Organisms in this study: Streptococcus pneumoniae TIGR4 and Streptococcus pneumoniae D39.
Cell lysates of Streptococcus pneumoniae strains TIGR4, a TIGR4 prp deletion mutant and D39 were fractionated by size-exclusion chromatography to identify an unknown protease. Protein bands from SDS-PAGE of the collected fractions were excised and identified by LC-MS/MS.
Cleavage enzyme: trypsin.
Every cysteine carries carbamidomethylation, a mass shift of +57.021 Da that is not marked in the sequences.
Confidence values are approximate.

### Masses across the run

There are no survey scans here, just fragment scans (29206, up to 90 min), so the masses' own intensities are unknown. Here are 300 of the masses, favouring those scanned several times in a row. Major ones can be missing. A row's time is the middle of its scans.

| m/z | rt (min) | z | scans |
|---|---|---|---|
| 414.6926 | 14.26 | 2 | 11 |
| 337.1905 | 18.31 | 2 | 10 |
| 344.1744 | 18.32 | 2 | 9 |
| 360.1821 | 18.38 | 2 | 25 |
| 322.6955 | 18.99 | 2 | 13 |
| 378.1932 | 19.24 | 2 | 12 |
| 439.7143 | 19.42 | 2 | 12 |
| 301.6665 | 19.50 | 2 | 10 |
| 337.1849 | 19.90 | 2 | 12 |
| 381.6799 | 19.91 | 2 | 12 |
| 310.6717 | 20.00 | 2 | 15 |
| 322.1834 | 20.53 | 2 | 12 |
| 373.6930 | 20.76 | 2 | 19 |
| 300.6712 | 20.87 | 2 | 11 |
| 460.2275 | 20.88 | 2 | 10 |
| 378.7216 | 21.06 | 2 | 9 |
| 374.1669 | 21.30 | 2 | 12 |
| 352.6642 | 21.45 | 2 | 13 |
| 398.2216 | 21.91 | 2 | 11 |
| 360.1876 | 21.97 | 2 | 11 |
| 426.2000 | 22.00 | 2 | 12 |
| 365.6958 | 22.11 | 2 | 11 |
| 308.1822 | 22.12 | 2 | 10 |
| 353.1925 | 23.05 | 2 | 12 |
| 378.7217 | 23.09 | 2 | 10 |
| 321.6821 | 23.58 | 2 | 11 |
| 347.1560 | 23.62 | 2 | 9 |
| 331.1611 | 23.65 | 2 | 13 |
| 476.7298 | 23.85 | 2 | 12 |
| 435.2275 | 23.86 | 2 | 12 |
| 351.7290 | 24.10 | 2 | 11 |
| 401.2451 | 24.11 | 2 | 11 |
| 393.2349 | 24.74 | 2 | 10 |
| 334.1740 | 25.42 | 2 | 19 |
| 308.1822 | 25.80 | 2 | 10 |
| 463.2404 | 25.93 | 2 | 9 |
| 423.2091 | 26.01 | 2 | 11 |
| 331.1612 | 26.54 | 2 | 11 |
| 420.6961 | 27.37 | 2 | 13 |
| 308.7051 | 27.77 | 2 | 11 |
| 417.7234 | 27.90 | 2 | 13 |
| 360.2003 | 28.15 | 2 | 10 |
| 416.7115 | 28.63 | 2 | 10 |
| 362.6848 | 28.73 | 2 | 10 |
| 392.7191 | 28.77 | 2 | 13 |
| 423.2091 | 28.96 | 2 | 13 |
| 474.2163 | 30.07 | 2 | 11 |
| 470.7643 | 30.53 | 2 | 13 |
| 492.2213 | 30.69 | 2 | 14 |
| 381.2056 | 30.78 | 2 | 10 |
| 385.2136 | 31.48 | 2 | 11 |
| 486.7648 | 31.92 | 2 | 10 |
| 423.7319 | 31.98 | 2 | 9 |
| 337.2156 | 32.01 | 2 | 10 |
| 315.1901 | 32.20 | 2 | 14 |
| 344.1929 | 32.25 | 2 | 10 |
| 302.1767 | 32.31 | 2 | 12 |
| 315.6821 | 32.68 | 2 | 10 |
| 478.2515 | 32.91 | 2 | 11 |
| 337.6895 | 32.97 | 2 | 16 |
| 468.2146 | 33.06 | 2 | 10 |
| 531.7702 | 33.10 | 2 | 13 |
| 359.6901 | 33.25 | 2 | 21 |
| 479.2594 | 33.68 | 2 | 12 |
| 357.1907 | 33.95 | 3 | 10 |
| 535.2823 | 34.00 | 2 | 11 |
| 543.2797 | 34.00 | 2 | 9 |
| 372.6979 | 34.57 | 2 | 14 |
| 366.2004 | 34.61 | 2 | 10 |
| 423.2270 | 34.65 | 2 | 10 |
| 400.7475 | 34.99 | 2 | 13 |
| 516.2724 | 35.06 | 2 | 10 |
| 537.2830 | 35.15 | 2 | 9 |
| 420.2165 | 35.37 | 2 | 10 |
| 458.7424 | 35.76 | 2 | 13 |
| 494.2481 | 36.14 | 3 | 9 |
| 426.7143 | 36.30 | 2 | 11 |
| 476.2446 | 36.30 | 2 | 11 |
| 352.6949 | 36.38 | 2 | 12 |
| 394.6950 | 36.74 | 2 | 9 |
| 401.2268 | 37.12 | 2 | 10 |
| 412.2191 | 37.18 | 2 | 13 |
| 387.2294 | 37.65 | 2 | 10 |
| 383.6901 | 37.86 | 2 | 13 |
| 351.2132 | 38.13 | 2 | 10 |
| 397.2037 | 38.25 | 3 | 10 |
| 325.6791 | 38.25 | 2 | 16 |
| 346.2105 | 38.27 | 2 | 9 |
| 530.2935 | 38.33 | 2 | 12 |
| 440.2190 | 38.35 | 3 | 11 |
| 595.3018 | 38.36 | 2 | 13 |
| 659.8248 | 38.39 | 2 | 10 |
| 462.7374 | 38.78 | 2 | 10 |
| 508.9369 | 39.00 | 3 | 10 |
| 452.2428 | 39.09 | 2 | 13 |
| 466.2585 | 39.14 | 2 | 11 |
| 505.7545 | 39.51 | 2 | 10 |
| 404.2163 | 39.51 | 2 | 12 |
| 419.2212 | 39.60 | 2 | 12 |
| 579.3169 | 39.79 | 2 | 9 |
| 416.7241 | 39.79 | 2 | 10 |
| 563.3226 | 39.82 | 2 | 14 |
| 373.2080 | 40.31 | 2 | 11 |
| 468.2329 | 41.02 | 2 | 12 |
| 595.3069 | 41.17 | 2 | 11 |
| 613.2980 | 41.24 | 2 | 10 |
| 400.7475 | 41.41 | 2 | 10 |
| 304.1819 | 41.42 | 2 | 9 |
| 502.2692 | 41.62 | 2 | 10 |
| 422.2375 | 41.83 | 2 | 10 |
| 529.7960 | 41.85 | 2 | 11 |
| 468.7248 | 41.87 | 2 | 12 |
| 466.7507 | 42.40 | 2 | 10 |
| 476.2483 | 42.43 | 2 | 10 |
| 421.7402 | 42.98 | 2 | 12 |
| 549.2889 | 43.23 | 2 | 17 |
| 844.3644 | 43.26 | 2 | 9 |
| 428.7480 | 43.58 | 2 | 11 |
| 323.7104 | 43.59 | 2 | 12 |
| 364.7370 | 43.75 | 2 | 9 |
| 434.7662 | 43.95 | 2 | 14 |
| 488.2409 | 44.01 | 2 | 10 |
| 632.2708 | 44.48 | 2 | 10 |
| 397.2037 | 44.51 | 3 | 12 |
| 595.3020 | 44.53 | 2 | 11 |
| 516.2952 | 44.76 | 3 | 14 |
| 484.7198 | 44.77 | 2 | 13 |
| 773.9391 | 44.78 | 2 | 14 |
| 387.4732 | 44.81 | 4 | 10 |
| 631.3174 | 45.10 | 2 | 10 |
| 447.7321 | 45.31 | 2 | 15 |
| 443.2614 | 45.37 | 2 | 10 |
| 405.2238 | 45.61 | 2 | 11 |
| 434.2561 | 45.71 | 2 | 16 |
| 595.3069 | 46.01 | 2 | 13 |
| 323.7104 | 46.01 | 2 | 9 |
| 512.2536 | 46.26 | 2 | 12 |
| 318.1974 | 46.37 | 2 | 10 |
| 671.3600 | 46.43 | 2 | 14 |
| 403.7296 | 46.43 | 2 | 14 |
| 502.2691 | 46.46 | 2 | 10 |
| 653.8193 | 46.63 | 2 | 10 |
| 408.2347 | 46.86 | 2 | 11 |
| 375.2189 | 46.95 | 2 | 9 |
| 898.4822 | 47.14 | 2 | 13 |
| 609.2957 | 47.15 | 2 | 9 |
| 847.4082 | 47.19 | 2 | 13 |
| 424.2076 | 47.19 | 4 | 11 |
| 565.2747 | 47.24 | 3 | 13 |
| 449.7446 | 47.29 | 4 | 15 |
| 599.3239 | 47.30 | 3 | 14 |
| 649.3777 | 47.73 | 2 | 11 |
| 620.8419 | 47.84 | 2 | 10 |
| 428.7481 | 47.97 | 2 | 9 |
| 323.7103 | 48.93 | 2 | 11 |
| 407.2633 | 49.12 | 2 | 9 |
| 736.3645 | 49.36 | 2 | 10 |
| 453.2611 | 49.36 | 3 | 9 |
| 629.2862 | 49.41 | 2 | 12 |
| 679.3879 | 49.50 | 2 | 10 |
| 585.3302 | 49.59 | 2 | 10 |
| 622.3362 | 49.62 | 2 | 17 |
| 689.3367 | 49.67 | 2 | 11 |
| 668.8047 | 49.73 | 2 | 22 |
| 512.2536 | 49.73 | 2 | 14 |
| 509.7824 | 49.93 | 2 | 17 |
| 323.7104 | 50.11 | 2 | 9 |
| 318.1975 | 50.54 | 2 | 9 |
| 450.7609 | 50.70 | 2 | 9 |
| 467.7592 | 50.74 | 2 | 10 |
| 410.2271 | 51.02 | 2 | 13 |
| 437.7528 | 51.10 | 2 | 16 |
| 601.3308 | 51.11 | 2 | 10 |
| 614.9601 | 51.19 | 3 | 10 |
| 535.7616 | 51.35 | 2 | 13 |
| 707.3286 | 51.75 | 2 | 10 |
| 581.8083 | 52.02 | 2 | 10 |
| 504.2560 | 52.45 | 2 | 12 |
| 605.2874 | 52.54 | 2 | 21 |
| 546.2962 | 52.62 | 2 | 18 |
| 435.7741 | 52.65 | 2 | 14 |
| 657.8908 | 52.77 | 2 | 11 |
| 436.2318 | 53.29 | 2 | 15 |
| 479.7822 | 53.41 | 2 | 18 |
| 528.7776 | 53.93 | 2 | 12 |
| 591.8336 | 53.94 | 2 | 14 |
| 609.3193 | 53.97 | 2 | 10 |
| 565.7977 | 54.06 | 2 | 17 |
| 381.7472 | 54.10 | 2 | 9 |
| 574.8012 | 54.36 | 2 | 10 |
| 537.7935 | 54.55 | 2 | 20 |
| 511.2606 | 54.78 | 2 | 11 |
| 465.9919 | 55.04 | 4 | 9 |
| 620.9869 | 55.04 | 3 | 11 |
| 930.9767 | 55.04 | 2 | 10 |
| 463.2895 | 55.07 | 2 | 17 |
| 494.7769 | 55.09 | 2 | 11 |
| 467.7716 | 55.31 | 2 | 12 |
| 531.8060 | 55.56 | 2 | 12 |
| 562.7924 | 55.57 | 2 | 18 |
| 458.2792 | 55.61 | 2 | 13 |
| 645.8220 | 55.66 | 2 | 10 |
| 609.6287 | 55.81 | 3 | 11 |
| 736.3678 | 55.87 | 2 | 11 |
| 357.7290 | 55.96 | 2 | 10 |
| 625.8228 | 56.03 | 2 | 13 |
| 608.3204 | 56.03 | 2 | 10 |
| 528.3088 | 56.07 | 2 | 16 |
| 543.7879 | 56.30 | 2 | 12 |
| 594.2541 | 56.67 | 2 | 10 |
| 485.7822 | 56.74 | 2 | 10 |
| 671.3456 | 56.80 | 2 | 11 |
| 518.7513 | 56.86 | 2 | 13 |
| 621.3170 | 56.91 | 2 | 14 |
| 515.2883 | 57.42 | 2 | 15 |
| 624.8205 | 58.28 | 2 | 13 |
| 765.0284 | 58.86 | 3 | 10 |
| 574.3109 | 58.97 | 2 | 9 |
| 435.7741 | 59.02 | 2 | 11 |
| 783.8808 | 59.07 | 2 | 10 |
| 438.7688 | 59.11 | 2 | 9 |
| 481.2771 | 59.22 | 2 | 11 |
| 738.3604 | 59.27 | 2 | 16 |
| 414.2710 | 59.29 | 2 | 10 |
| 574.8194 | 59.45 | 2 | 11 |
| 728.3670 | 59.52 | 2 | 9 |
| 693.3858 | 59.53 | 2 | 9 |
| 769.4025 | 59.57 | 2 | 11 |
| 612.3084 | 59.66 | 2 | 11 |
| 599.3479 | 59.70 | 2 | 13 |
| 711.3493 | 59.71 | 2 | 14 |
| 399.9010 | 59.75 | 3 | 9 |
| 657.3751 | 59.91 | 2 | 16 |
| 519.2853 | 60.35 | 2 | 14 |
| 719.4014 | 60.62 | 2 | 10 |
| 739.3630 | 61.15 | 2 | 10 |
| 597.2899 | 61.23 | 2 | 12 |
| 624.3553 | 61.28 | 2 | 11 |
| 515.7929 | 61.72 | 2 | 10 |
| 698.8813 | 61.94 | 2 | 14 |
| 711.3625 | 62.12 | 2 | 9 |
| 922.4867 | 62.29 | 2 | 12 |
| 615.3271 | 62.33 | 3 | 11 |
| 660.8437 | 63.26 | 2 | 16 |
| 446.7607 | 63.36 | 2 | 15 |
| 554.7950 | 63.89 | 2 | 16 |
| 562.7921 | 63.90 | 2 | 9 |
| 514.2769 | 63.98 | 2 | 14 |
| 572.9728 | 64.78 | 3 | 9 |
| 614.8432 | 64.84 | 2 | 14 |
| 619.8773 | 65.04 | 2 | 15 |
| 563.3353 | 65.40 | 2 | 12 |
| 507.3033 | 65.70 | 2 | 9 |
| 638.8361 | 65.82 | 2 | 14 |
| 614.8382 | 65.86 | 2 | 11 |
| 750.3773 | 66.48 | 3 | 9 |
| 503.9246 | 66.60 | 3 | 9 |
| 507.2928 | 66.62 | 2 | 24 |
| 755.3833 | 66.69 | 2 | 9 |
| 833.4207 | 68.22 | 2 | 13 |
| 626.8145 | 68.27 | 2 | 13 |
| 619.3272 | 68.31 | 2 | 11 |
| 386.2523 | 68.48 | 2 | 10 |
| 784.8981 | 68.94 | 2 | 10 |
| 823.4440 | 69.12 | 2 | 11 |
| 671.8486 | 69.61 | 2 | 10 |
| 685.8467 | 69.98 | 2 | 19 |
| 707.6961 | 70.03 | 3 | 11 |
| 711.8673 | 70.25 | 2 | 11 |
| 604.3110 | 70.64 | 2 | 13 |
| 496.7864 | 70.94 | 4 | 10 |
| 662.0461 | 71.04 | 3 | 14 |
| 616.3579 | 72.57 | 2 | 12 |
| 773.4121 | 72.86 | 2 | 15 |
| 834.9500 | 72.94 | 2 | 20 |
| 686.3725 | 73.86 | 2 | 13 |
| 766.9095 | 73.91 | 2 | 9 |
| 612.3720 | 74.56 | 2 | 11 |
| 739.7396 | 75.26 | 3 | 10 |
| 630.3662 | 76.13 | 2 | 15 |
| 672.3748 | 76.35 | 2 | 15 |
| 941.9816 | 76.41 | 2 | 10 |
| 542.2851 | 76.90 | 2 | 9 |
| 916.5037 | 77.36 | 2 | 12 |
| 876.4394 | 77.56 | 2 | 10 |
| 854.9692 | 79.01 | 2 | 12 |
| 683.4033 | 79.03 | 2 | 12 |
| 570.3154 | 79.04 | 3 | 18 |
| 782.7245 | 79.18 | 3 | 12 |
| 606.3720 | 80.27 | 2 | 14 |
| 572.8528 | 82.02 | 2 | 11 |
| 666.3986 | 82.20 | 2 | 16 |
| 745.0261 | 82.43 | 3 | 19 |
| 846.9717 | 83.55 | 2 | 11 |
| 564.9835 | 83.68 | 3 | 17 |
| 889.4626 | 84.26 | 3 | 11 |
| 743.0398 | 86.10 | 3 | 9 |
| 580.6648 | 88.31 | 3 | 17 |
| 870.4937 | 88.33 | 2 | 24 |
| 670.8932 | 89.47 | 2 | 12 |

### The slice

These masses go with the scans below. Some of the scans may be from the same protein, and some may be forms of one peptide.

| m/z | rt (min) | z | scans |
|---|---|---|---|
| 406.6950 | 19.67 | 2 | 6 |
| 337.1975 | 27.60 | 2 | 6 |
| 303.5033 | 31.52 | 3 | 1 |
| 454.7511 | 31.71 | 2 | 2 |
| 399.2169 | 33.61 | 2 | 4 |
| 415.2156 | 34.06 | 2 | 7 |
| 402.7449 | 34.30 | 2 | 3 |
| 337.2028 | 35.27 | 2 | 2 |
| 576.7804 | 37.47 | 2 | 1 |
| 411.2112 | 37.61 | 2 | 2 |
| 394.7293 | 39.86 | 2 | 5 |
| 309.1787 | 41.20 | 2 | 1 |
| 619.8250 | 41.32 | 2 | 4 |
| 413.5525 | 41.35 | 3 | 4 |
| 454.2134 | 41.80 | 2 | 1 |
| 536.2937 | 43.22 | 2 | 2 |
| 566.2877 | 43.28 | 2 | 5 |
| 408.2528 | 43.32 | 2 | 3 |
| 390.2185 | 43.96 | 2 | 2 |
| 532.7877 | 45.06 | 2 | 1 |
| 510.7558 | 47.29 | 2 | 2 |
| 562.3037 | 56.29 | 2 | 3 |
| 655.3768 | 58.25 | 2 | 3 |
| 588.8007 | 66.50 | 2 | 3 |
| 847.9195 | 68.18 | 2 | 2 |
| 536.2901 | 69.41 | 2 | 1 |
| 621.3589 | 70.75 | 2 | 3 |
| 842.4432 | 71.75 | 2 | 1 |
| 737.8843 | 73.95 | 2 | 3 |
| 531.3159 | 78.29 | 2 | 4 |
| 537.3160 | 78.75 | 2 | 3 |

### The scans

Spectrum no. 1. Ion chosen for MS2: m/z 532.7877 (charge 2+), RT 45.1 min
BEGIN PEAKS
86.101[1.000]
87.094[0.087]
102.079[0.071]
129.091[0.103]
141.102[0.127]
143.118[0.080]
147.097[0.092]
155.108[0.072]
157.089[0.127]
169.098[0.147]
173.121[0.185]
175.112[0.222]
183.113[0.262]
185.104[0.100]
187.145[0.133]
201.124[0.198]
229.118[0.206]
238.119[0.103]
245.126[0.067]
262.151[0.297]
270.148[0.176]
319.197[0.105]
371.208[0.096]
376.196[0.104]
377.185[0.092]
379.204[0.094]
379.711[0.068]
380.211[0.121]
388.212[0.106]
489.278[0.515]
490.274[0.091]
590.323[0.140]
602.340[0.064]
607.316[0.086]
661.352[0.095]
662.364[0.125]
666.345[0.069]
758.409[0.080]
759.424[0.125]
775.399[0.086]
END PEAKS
Proposed sequence: IDAVM[Oxidation]TVATK
Estimated probability: 90%
Not ruled out: -
Ion assignments: b2 = 229.118; a2 = 201.124; y3 = 319.197; y6 = 666.345

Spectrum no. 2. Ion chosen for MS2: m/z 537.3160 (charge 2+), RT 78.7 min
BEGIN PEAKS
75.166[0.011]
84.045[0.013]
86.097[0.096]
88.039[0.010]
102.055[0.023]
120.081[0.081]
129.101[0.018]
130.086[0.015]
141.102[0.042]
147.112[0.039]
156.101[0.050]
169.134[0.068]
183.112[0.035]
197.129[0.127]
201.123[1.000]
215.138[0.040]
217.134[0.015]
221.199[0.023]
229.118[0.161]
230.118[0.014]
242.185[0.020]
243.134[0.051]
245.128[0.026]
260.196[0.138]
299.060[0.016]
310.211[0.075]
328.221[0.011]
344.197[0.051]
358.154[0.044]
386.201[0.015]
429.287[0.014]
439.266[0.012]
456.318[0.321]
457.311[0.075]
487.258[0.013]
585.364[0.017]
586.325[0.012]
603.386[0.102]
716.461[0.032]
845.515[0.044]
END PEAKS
Proposed sequence: DIEIFPVLK
Estimated probability: 99%
Not ruled out: -
Ion assignments: a2 = 201.123; y4 = 456.318; b2 = 229.118; y2 = 260.196; internal-PV = 197.129; y5 = 603.386; imm. L/I = 86.097; imm. F = 120.081; internal-PVL = 310.211; internal-PV-28 = 169.134; internal-IE = 243.134; internal-FPV = 344.197; b3 = 358.154; y7 = 845.515; internal-IE-28 = 215.138; y1 = 147.112; y6 = 716.461; internal-FP = 245.128; imm. E = 102.055; y2-18 = 242.185; y1-18 = 129.101; y1-17 = 130.086; internal-FP-28 = 217.134; imm. E-18 = 84.045; a1 = 88.039

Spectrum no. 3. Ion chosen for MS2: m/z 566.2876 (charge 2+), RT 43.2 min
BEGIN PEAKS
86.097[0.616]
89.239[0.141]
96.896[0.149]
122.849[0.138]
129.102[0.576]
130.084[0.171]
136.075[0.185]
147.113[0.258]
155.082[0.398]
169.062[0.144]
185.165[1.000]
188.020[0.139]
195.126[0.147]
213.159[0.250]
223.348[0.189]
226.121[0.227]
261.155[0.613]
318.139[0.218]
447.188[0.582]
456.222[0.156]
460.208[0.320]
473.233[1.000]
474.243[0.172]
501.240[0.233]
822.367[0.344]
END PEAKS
Proposed sequence: VLPGYEPDNK
Estimated probability: 99%
Not ruled out: -
Ion assignments: a2 = 185.165; y4 = 473.233; imm. L/I = 86.097; y2 = 261.155; internal-PGYE = 447.188; y1-18 = 129.102; internal-PG = 155.082; y7 = 822.367; y8^2 = 460.208; y1 = 147.113; b2 = 213.159; imm. Y = 136.075; y1-17 = 130.084

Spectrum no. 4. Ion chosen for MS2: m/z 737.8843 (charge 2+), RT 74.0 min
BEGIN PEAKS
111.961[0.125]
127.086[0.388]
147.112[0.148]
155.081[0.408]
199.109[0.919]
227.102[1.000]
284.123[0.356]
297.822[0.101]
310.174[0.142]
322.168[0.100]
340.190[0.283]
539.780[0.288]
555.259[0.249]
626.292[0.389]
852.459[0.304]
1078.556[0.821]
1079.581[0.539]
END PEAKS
Proposed sequence: IGPEPEILANMYK
Estimated probability: 80%
Not ruled out: LGPEPEILANMYK, probability 15%
The sequence fits with Ile and with Leu.
Ion assignments, taking the likeliest candidate: y9 = 1078.556; y5 = 626.292; internal-GPE = 284.123; y7 = 852.459; y9^2 = 539.780; y4 = 555.259; y1 = 147.112; y2 = 310.174

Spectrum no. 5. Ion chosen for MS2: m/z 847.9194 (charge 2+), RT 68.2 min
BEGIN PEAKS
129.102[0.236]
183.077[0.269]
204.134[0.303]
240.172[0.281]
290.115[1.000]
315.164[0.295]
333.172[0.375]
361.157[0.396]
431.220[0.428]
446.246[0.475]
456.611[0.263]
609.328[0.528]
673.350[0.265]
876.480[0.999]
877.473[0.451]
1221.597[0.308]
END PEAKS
Proposed sequence: TGMALTDEPGIYIEGK
Estimated probability: 90%
Not ruled out: -
Ion assignments: b3 = 290.115; y8 = 876.480; y5 = 609.328; b4 = 361.157; y3 = 333.172; y11 = 1221.597; y2 = 204.134; y3-18 = 315.164; internal-PGIYIE = 673.350; y1-18 = 129.102

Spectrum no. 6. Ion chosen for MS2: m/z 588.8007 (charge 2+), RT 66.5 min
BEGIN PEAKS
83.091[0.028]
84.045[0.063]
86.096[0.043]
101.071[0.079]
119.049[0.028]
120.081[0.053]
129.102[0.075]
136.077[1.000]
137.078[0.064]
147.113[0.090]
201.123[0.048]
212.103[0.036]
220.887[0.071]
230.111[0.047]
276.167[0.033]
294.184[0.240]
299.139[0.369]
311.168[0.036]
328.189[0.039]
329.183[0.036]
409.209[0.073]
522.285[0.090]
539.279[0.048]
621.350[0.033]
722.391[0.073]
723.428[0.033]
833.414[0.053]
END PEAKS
Proposed sequence: YYQTVLDFK
Estimated probability: 99%
Not ruled out: -
Ion assignments: imm. Y = 136.077; a2 = 299.139; y2 = 294.184; y4 = 522.285; y1 = 147.113; imm. Q = 101.071; y1-18 = 129.102; y3 = 409.209; imm. Y M+1 = 137.078; imm. Q-17 = 84.045; imm. F = 120.081; internal-TV = 201.123; imm. L/I = 86.096; internal-VLD = 328.189; internal-QTV = 329.183; y5 = 621.350

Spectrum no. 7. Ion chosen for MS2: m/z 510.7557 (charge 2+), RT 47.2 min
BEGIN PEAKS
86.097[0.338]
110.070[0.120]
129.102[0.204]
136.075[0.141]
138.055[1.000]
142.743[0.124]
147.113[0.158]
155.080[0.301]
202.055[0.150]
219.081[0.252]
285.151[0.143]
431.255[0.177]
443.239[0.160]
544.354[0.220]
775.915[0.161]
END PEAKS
Proposed sequence: AM[Oxidation]EELGNLK
Estimated probability: 99%
Not ruled out: -
Ion assignments: imm. L/I = 86.097; b2-64 = 155.080; b2 = 219.081; y5 = 544.354; y1-18 = 129.102; y4 = 431.255; y1 = 147.113

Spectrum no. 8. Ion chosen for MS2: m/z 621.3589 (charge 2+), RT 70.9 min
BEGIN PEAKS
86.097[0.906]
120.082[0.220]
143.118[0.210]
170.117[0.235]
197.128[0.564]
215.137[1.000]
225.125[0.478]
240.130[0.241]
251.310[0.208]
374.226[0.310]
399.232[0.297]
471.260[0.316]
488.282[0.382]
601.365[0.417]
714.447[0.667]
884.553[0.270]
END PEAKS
Proposed sequence: ELDGIIINNLK
Estimated probability: 90%
Not ruled out: -
Ion assignments: a2 = 215.137; imm. L/I = 86.097; y6 = 714.447; b2-18 = 225.125; y5 = 601.365; y4 = 488.282; y4-17 = 471.260; y8 = 884.553

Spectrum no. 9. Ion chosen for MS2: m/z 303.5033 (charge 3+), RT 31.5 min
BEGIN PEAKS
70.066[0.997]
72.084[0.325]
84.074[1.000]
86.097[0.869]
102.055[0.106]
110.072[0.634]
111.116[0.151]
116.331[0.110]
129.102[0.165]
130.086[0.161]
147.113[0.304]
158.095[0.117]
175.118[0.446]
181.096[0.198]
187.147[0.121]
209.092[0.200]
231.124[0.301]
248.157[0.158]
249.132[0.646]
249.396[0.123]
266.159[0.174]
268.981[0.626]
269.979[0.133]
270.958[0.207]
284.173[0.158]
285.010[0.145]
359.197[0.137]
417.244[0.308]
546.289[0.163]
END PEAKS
Proposed sequence: KHPELER
Estimated probability: 95%
Not ruled out: -
Ion assignments: imm. P = 70.066; imm. L/I = 86.097; b2-17 = 249.132; imm. H = 110.072; y1 = 175.118; y3 = 417.244; b2 = 266.159; y4 = 546.289; y1-17 = 158.095; imm. E = 102.055

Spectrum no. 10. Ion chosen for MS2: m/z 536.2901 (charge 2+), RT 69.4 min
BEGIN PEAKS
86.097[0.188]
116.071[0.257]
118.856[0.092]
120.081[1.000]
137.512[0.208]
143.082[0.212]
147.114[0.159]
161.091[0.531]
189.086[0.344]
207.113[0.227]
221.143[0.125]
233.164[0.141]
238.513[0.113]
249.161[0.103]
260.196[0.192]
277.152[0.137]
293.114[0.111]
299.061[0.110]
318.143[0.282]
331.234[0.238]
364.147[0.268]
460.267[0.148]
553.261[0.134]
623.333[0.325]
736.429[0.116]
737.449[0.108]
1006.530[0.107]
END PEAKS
Proposed sequence: TSFLYEALK
Estimated probability: 99%
Not ruled out: -
Ion assignments: imm. F = 120.081; a2 = 161.091; b2 = 189.086; y5 = 623.333; b3-18 = 318.143; internal-YEA = 364.147; y3 = 331.234; y2 = 260.196; imm. L/I = 86.097; y1 = 147.114; internal-LY = 277.152; internal-FLYE = 553.261; y6 = 736.429; internal-YE = 293.114; internal-LY-28 = 249.161

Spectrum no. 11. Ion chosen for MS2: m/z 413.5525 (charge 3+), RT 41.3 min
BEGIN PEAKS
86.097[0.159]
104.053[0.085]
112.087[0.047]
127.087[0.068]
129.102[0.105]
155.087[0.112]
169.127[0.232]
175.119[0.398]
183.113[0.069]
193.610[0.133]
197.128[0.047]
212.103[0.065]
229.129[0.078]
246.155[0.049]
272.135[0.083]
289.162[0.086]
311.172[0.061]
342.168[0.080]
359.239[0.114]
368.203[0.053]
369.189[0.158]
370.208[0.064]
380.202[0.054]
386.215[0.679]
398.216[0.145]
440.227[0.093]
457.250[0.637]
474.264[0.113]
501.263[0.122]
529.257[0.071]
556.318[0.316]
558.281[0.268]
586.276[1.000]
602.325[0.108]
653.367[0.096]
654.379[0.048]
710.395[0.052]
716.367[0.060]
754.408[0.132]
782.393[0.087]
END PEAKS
Proposed sequence: RPGSMGPVAPNR
Estimated probability: 99%
Not ruled out: -
Ion assignments: b6 = 586.276; y3 = 386.215; y4 = 457.250; y1 = 175.119; y5 = 556.318; a6 = 558.281; y3-17 = 369.189; b4 = 398.216; y3^2 = 193.610; y6 = 653.367; y4-17 = 440.227; b8 = 782.393; y2 = 289.162; imm. M = 104.053; y2-17 = 272.135; b7^2 = 342.168; y4^2 = 229.129; b5 = 529.257; internal-PN = 212.103; b4-18 = 380.202; y3-18 = 368.203; y7 = 710.395; internal-PV = 197.128; imm. R-17 = 112.087

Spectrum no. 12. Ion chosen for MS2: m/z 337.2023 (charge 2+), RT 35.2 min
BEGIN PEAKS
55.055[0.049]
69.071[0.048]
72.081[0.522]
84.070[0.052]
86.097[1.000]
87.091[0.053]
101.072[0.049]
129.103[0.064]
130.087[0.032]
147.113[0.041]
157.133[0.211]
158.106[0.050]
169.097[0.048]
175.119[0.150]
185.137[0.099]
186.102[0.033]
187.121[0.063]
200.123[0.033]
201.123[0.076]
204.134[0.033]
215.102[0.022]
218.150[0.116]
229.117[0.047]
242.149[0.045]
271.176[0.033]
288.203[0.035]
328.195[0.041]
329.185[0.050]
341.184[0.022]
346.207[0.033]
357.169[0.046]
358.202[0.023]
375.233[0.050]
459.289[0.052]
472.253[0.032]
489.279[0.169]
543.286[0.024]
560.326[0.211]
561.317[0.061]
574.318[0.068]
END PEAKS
Proposed sequence: no reliable match

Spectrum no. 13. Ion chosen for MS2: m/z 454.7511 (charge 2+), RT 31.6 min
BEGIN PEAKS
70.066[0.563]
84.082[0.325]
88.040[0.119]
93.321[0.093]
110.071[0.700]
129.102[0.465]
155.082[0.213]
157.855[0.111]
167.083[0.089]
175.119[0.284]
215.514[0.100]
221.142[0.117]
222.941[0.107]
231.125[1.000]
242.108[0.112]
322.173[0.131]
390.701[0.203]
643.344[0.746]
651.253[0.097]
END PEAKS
Proposed sequence: KHPELER
Estimated probability: 90%
Not ruled out: -
Ion assignments: y5 = 643.344; imm. H = 110.071; imm. P = 70.066; imm. K-17 = 84.082; y1 = 175.119; y6^2 = 390.701; y5^2 = 322.173

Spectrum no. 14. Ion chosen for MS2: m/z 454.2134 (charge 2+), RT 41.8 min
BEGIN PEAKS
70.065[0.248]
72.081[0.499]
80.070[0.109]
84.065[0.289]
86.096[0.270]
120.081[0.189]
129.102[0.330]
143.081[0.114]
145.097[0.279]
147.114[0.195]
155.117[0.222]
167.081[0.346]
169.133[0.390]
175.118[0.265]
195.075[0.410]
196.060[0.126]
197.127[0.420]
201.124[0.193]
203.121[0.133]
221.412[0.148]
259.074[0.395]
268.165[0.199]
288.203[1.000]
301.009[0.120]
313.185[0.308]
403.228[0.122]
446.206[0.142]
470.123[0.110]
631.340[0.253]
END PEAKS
Proposed sequence: EM[Oxidation]VEDLR
Estimated probability: 80%
Not ruled out: -
Ion assignments: y2 = 288.203; imm. V = 72.081; b2-18 = 259.074; imm. L/I = 86.096; y1 = 175.118; y5 = 631.340; y3 = 403.228

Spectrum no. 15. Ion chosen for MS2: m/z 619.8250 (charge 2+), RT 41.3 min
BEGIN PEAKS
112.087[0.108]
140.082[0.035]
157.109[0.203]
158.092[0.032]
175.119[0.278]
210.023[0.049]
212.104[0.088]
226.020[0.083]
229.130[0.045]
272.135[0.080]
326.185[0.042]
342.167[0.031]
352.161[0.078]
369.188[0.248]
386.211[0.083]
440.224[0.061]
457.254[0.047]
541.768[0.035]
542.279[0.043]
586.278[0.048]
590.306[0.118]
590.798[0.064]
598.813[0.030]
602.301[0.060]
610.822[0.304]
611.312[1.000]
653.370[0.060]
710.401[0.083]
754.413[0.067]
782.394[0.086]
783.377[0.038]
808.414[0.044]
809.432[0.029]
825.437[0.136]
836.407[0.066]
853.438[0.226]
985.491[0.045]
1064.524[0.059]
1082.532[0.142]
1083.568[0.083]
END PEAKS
Same neutral mass as scan 11, at another charge and at about the same time. Shared peaks include scan 11's b6, b7^2, b8, y1, y3, y4, y6 and y7.
Proposed sequence: RPGSMGPVAPNR
Estimated probability: 99%
Not ruled out: -
Ion assignments: parent-17^2 = 611.312; parent-18^2 = 610.822; y1 = 175.119; y3-17 = 369.188; b9 = 853.438; y1-18 = 157.109; y11 = 1082.532; a9 = 825.437; imm. R-17 = 112.087; internal-PN = 212.104; b8 = 782.394; y7 = 710.401; y3 = 386.211; y2-17 = 272.135; b9-17 = 836.407; y4-17 = 440.224; y6 = 653.370; b11 = 1064.524; b6 = 586.278; y4 = 457.254; y10 = 985.491; y11^2 = 541.768; y1-17 = 158.092; b7^2 = 342.167

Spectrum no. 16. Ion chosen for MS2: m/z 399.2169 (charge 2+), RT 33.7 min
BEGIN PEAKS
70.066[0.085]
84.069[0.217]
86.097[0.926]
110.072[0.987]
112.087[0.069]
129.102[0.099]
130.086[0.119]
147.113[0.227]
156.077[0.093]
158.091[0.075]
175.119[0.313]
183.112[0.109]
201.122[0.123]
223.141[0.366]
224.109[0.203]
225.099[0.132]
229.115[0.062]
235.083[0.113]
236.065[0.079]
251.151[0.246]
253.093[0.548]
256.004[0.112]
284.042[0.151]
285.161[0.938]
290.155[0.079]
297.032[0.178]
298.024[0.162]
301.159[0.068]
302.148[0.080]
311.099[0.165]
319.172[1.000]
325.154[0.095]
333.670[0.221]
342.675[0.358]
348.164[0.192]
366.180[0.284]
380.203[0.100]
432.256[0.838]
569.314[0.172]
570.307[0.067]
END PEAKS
Proposed sequence: IDHLGSR
Estimated probability: 99%
Not ruled out: -
Ion assignments: y3 = 319.172; imm. H = 110.072; y5^2 = 285.161; imm. L/I = 86.097; y4 = 432.256; internal-DH = 253.093; y6^2 = 342.675; y1 = 175.119; b3 = 366.180; internal-HL = 251.151; y6-18^2 = 333.670; b3-18 = 348.164; y5 = 569.314; internal-DH-28 = 225.099; a2 = 201.122; y3-17 = 302.148; y1-17 = 158.091; imm. R-17 = 112.087; y3-18 = 301.159

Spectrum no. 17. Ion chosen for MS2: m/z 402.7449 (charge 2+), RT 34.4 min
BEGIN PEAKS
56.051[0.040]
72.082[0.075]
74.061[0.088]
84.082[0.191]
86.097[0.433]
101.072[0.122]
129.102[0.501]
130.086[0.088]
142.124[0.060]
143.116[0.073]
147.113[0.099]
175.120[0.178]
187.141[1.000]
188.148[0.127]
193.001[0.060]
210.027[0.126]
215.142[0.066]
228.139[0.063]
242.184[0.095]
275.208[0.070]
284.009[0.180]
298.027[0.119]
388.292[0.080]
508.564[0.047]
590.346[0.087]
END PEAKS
Proposed sequence: TISDLKK
Estimated probability: 90%
Not ruled out: -
Ion assignments: a2 = 187.141; y1-18 = 129.102; imm. L/I = 86.097; imm. K-17 = 84.082; y1 = 147.113; internal-LK = 242.184; a1 = 74.061; y1-17 = 130.086; y5 = 590.346; y3 = 388.292; y2 = 275.208; b2 = 215.142

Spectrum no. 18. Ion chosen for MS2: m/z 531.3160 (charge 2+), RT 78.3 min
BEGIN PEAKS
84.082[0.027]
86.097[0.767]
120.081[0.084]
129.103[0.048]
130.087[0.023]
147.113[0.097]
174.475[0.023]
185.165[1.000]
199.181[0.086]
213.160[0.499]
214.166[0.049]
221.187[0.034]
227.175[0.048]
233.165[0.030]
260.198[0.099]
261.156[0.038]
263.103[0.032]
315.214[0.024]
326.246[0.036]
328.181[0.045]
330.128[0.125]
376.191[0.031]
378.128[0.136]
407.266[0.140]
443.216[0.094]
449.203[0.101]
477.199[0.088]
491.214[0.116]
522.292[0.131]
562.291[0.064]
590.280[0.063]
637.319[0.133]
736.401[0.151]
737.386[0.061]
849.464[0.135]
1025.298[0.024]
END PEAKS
Proposed sequence: VLIVDDFLK
Estimated probability: 99%
Not ruled out: -
Ion assignments: a2 = 185.165; imm. L/I = 86.097; b2 = 213.160; y3 = 407.266; internal-DDF = 378.128; y7 = 849.464; y5 = 637.319; y4 = 522.292; internal-VDD = 330.128; internal-DDFL = 491.214; y2 = 260.198; y1 = 147.113; internal-IVDD = 443.216; internal-VDDF = 477.199; internal-LI-28 = 199.181; imm. F = 120.081; y1-18 = 129.103; internal-LI = 227.175; b3 = 326.246; internal-DF = 263.103; imm. K-17 = 84.082; y1-17 = 130.087

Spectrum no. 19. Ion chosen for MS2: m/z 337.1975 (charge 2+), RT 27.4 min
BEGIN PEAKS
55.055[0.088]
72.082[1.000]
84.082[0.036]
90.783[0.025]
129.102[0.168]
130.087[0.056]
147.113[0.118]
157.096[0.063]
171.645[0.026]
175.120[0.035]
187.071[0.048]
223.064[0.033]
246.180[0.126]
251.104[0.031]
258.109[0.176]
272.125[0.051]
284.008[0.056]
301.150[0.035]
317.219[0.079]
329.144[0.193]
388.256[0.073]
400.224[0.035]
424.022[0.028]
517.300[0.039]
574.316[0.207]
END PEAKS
Proposed sequence: VGEAAVK
Estimated probability: 99%
Not ruled out: -
Ion assignments: imm. V = 72.082; y6 = 574.316; internal-GEAA = 329.144; internal-GEA = 258.109; a2 = 129.102; y2 = 246.180; y1 = 147.113; y3 = 317.219; y4 = 388.256; b2 = 157.096; y1-17 = 130.087; internal-EAA = 272.125; internal-GE = 187.071; y5 = 517.300; imm. K-17 = 84.082

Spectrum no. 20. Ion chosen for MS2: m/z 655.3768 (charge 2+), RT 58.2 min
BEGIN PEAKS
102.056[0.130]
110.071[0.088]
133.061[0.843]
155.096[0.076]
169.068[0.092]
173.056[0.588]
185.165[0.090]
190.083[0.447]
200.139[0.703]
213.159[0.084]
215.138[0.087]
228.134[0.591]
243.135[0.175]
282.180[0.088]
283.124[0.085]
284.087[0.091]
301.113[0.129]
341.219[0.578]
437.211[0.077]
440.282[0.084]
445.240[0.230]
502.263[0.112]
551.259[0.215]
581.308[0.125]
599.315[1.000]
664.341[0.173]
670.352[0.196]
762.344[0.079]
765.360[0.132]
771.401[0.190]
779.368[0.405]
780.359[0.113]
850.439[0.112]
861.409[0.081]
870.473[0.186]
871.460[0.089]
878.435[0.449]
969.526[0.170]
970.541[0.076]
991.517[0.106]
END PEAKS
Proposed sequence: NLIVVTAPGPGSGK
Estimated probability: 99%
Not ruled out: -
Ion assignments: y7 = 599.315; a2 = 200.139; b2 = 228.134; b3 = 341.219; y5 = 445.240; y8 = 670.352; y9 = 771.401; y10 = 870.473; y11 = 969.526; y7-18 = 581.308; y6 = 502.263; internal-IV-28 = 185.165; b4 = 440.282; internal-IV = 213.159

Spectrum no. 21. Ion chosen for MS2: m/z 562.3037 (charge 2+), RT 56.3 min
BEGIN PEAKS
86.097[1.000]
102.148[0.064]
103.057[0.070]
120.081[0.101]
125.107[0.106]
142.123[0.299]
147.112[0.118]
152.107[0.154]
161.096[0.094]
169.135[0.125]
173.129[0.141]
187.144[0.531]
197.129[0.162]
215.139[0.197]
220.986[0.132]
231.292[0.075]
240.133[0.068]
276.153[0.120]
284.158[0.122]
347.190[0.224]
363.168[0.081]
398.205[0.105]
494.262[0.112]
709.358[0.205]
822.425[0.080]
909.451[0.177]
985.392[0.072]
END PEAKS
Proposed sequence: LTSLNTFAEK
Estimated probability: 99%
Not ruled out: -
Ion assignments: imm. L/I = 86.097; a2 = 187.144; y3 = 347.190; y6 = 709.358; b2 = 215.139; y8 = 909.451; b2-18 = 197.129; b3-18 = 284.158; y2 = 276.153; y1 = 147.112; y4 = 494.262; imm. F = 120.081; y7 = 822.425

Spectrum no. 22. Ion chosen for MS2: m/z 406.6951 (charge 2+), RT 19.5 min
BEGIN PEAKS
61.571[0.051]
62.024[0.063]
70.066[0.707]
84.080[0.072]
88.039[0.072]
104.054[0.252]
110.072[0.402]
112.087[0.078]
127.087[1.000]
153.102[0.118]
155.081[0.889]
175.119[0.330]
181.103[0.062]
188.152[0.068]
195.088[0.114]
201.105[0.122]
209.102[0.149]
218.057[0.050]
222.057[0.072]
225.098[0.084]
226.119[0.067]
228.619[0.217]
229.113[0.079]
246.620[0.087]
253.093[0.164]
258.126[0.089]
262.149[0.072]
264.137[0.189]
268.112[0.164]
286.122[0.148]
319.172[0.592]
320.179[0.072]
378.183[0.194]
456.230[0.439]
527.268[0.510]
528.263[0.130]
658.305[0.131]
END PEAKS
Proposed sequence: GPMAHGSR
Estimated probability: 99%
Not ruled out: -
Ion assignments: a2 = 127.087; b2 = 155.081; imm. P = 70.066; y3 = 319.172; y5 = 527.268; y4 = 456.230; imm. H = 110.072; y1 = 175.119; imm. M = 104.054; y4^2 = 228.619; y7^2 = 378.183; y5^2 = 264.137; b3-18 = 268.112; internal-AH = 209.102; b3 = 286.122; y6 = 658.305; internal-HG = 195.088; a3 = 258.126; imm. R-17 = 112.087; y2 = 262.149

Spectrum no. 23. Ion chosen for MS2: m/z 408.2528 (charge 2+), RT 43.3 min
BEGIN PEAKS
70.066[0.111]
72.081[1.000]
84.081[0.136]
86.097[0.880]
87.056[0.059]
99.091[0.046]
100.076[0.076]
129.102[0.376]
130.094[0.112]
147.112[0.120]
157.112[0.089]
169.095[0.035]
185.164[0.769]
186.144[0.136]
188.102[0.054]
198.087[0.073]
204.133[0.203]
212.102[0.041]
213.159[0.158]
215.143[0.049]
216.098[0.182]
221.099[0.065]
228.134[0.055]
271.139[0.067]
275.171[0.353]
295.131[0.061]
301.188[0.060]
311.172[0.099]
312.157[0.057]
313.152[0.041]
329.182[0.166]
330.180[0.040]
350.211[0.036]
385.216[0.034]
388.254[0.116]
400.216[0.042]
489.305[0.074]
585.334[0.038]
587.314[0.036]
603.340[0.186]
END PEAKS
Proposed sequence: VLNTLAGK
Estimated probability: 99%
Not ruled out: -
Ion assignments: imm. V = 72.081; imm. L/I = 86.097; a2 = 185.164; y1-18 = 129.102; y3 = 275.171; y2 = 204.133; y6 = 603.340; internal-NT = 216.098; internal-LNT = 329.182; b2 = 213.159; imm. K-17 = 84.081; y1 = 147.112; y4 = 388.254; internal-LNT-18 = 311.172; y5 = 489.305; internal-NT-18 = 198.087; imm. N = 87.056; internal-LN = 228.134; internal-NT-28 = 188.102; internal-NTLA = 400.216; y6-18 = 585.334

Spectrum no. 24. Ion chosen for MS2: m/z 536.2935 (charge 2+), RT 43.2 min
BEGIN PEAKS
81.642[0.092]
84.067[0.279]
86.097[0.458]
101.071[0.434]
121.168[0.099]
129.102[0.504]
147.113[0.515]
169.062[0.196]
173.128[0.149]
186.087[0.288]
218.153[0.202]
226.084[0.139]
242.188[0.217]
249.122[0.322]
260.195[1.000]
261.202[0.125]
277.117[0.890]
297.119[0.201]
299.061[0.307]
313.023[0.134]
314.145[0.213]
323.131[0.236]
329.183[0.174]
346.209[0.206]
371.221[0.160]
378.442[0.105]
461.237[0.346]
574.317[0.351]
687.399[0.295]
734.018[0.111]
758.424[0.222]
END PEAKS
Proposed sequence: ANQALIDQAK
Estimated probability: 99%
Not ruled out: -
Ion assignments: y1 = 147.113; y1-18 = 129.102; imm. L/I = 86.097; imm. Q = 101.071; y5 = 574.317; y4 = 461.237; y6 = 687.399; b2 = 186.087; b3 = 314.145; y3 = 346.209; y2 = 218.153; b3-17 = 297.119; b2-17 = 169.062; y3-17 = 329.183

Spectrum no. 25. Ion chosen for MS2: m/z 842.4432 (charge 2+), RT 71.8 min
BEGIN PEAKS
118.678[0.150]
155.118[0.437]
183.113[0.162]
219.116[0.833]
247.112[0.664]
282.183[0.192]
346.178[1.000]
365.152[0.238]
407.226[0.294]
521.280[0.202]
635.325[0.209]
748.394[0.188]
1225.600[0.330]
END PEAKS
Proposed sequence: M[Oxidation]VVISNYLINNPYK
Estimated probability: 99%
Not ruled out: -
Ion assignments: b3 = 346.178; a2 = 219.116; b2 = 247.112; y10 = 1225.600; y3 = 407.226; y5 = 635.325; y4 = 521.280; y6 = 748.394; b2-64 = 183.113

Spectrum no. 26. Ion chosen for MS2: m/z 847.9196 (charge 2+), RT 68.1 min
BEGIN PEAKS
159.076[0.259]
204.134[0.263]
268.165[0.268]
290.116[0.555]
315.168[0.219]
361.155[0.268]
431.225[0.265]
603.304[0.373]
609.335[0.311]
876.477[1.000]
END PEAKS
The same precursor as scan 5 and at about the same time. Shared peaks include that scan's b3, b4, y2 and y8.
Proposed sequence: TGMALTDEPGIYIEGK
Estimated probability: 90%
Not ruled out: -
Ion assignments: y8 = 876.477; b3 = 290.116; internal-PGI = 268.165; b4 = 361.155; internal-PGIY = 431.225; y2 = 204.134; b2 = 159.076; y3-18 = 315.168

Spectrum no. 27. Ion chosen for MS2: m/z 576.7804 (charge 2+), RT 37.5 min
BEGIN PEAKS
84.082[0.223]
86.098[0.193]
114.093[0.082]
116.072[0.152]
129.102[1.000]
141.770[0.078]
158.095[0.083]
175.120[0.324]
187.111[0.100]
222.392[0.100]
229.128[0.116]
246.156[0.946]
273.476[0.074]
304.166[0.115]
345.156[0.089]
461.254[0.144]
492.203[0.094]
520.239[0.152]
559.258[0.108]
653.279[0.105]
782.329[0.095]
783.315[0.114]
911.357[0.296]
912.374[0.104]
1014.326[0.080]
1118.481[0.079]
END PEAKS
Proposed sequence: LKEEYGEER
Estimated probability: 99%
Not ruled out: -
Ion assignments: y1 = 175.120; y7 = 911.357; imm. K-17 = 84.082; imm. L/I = 86.098; y8^2 = 520.239; y2 = 304.166; y5 = 653.279; y6 = 782.329; y1-17 = 158.095

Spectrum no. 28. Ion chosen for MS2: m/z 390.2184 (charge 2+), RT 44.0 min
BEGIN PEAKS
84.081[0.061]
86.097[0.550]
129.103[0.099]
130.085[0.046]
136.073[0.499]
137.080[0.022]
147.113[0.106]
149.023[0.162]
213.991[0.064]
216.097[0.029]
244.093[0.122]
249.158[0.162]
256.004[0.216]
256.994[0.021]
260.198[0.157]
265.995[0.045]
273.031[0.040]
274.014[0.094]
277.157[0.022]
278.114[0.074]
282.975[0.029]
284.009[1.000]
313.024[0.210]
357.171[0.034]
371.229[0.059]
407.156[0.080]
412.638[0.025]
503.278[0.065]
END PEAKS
Proposed sequence: none found

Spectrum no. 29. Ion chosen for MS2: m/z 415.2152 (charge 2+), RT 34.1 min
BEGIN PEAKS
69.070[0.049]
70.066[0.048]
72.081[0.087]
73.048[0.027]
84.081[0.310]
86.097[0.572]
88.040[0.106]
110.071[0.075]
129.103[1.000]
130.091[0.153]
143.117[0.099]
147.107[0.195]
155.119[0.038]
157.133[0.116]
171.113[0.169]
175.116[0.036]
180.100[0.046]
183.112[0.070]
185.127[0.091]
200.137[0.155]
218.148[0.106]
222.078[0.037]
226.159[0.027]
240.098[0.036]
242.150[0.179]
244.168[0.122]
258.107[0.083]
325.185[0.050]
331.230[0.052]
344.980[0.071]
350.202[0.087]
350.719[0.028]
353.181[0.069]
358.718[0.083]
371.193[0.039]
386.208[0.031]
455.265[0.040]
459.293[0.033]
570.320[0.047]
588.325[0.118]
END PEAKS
Proposed sequence: no reliable match

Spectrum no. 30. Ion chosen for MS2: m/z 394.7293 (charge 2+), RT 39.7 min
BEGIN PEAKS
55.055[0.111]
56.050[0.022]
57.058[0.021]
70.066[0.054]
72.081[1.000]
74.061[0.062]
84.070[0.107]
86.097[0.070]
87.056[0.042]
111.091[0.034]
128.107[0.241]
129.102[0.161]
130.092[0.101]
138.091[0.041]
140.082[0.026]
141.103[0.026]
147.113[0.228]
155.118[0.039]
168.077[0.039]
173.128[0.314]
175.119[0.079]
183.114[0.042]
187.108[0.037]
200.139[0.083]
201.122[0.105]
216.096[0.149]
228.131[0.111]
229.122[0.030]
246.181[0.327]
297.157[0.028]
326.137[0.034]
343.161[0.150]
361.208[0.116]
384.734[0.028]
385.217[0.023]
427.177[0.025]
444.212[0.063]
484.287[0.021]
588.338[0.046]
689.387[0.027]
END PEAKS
Proposed sequence: VTNIDVK
Estimated probability: 99%
Not ruled out: -
Ion assignments: imm. V = 72.081; y2 = 246.181; a2 = 173.128; y1 = 147.113; y1-18 = 129.102; internal-NID = 343.161; internal-TN = 216.096; y3 = 361.208; b2 = 201.122; imm. L/I = 86.097; internal-TNID = 444.212; imm. T = 74.061; y5 = 588.338; imm. N = 87.056; b2-18 = 183.114; b3-18 = 297.157; y6 = 689.387

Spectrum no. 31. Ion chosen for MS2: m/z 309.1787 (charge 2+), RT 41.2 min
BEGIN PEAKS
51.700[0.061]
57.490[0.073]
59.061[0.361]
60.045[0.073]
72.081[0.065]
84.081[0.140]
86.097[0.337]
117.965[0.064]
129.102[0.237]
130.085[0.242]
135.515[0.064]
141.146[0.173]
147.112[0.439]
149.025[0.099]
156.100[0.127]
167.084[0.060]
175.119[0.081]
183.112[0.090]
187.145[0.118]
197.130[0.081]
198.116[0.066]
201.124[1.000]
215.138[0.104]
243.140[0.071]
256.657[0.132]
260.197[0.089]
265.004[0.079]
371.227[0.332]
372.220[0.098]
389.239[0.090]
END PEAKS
Proposed sequence: no confident match

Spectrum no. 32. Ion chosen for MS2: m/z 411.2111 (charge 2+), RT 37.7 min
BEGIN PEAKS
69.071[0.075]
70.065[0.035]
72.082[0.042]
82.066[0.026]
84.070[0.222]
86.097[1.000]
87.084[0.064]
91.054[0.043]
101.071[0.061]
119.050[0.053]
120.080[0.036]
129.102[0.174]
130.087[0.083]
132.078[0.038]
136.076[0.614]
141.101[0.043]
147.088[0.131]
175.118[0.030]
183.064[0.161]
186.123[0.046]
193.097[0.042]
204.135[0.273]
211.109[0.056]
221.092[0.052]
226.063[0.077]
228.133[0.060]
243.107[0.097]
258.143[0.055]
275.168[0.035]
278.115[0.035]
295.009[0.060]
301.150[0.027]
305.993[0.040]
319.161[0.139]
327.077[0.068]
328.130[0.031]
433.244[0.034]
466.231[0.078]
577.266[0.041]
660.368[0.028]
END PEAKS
Proposed sequence: INQFDGK
Estimated probability: 98%
Not ruled out: -
Ion assignments: imm. L/I = 86.097; y2 = 204.135; y1-18 = 129.102; y3 = 319.161; internal-NQ = 243.107; y1-17 = 130.087; y4 = 466.231; imm. Q = 101.071; b2 = 228.133; b2-17 = 211.109; y2-18 = 186.123; y5-17 = 577.266; imm. F = 120.080; y3-18 = 301.150

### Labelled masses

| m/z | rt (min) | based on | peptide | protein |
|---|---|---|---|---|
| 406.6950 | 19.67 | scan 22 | GPMAHGSR | rplC |
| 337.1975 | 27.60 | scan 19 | VGEAAVK | SPD_0310 (or a close relative) |
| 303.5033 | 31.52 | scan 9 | KHPELER | egtUBC |
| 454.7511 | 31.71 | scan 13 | KHPELER | egtUBC |
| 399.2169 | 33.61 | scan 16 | IDHLGSR | SPD_0310 (or a close relative) |
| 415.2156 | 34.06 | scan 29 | unlabelled | - |
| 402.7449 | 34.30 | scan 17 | TISDLKK | egtUBC |
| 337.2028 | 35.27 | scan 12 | unlabelled | - |
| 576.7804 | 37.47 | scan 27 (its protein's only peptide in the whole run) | LKEEYGEER | sun (rests on one peptide) |
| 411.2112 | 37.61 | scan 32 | INQFDGK | SPD_0310 (or a close relative) |
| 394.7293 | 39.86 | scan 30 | VTNIDVK | purR |
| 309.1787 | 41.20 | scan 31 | unlabelled | - |
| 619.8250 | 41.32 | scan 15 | RPGSMGPVAPNR | rplC |
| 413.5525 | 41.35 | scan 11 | RPGSMGPVAPNR | rplC |
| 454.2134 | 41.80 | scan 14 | EM[Oxidation]VEDLR (uncertain) | purR, if the peptide is right |
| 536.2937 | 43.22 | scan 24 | ANQALIDQAK | Peptidase M24 family protein (A0A0H2ZP73) |
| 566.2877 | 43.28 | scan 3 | VLPGYEPDNK | SPD_0310 (or a close relative) |
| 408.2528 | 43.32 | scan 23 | VLNTLAGK | egtUBC |
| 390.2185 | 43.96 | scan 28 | unlabelled | - |
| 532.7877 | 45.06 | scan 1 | IDAVM[Oxidation]TVATK | purR |
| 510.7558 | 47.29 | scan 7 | AM[Oxidation]EELGNLK | SPD_0310 (or a close relative) |
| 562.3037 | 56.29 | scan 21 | LTSLNTFAEK | purR |
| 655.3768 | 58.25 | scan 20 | NLIVVTAPGPGSGK | SPD_0310 (or a close relative) |
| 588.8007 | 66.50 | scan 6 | YYQTVLDFK | SPD_0310 (or a close relative) |
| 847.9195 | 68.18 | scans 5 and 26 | TGMALTDEPGIYIEGK | a variant or close relative of Peptidase M24 family protein (A0A0H2ZP73) |
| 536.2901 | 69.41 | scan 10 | TSFLYEALK | egtUBC |
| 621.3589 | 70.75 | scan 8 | ELDGIIINNLK | Peptidase M24 family protein (A0A0H2ZP73) |
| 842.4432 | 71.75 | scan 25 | M[Oxidation]VVISNYLINNPYK | purR |
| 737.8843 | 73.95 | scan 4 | IGPEPEILANMYK (I or L uncertain) | egtUBC |
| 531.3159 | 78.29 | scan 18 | VLIVDDFLK | purR |
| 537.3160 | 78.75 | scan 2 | DIEIFPVLK | SPD_0310 (or a close relative) |

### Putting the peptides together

- Scans 1, 18, 21, 25 and 30: 5 peptides of Probable purine biosynthesis transcriptional regulator PurR (purR, P65832). These scans cover residues 9-32, 131-140, 200-208 and 253-259 of its 275 residues. Scan 14 may belong here too.
- Scans 2, 3, 6, 7, 16, 19, 20 and 32: 8 peptides of UPF0371 protein SPD_0310 (SPD_0310, Q04MC1). These scans cover residues 23-29, 47-56, 170-183, 255-263, 308-316, 320-326, 415-421 and 447-455 of its 494 residues. Each could also come from a close relative.
- Scans 4, 9, 10, 13, 17 and 23: 5 peptides of Ergothioneine transporter EgtUBC (egtUBC, A0A0H2ZQB9). These scans cover residues 243-255, 275-283, 357-363 and 456-470 of its 506 residues.
- Scans 5, 8, 24 and 26: 3 peptides of Peptidase M24 family protein (SPD_0177, A0A0H2ZP73) or of its close relatives.
- Scans 11, 15 and 22: 2 peptides of Large ribosomal subunit protein uL3 (rplC, Q04MN6). These scans cover residues 129-136 and 140-151 of its 208 residues.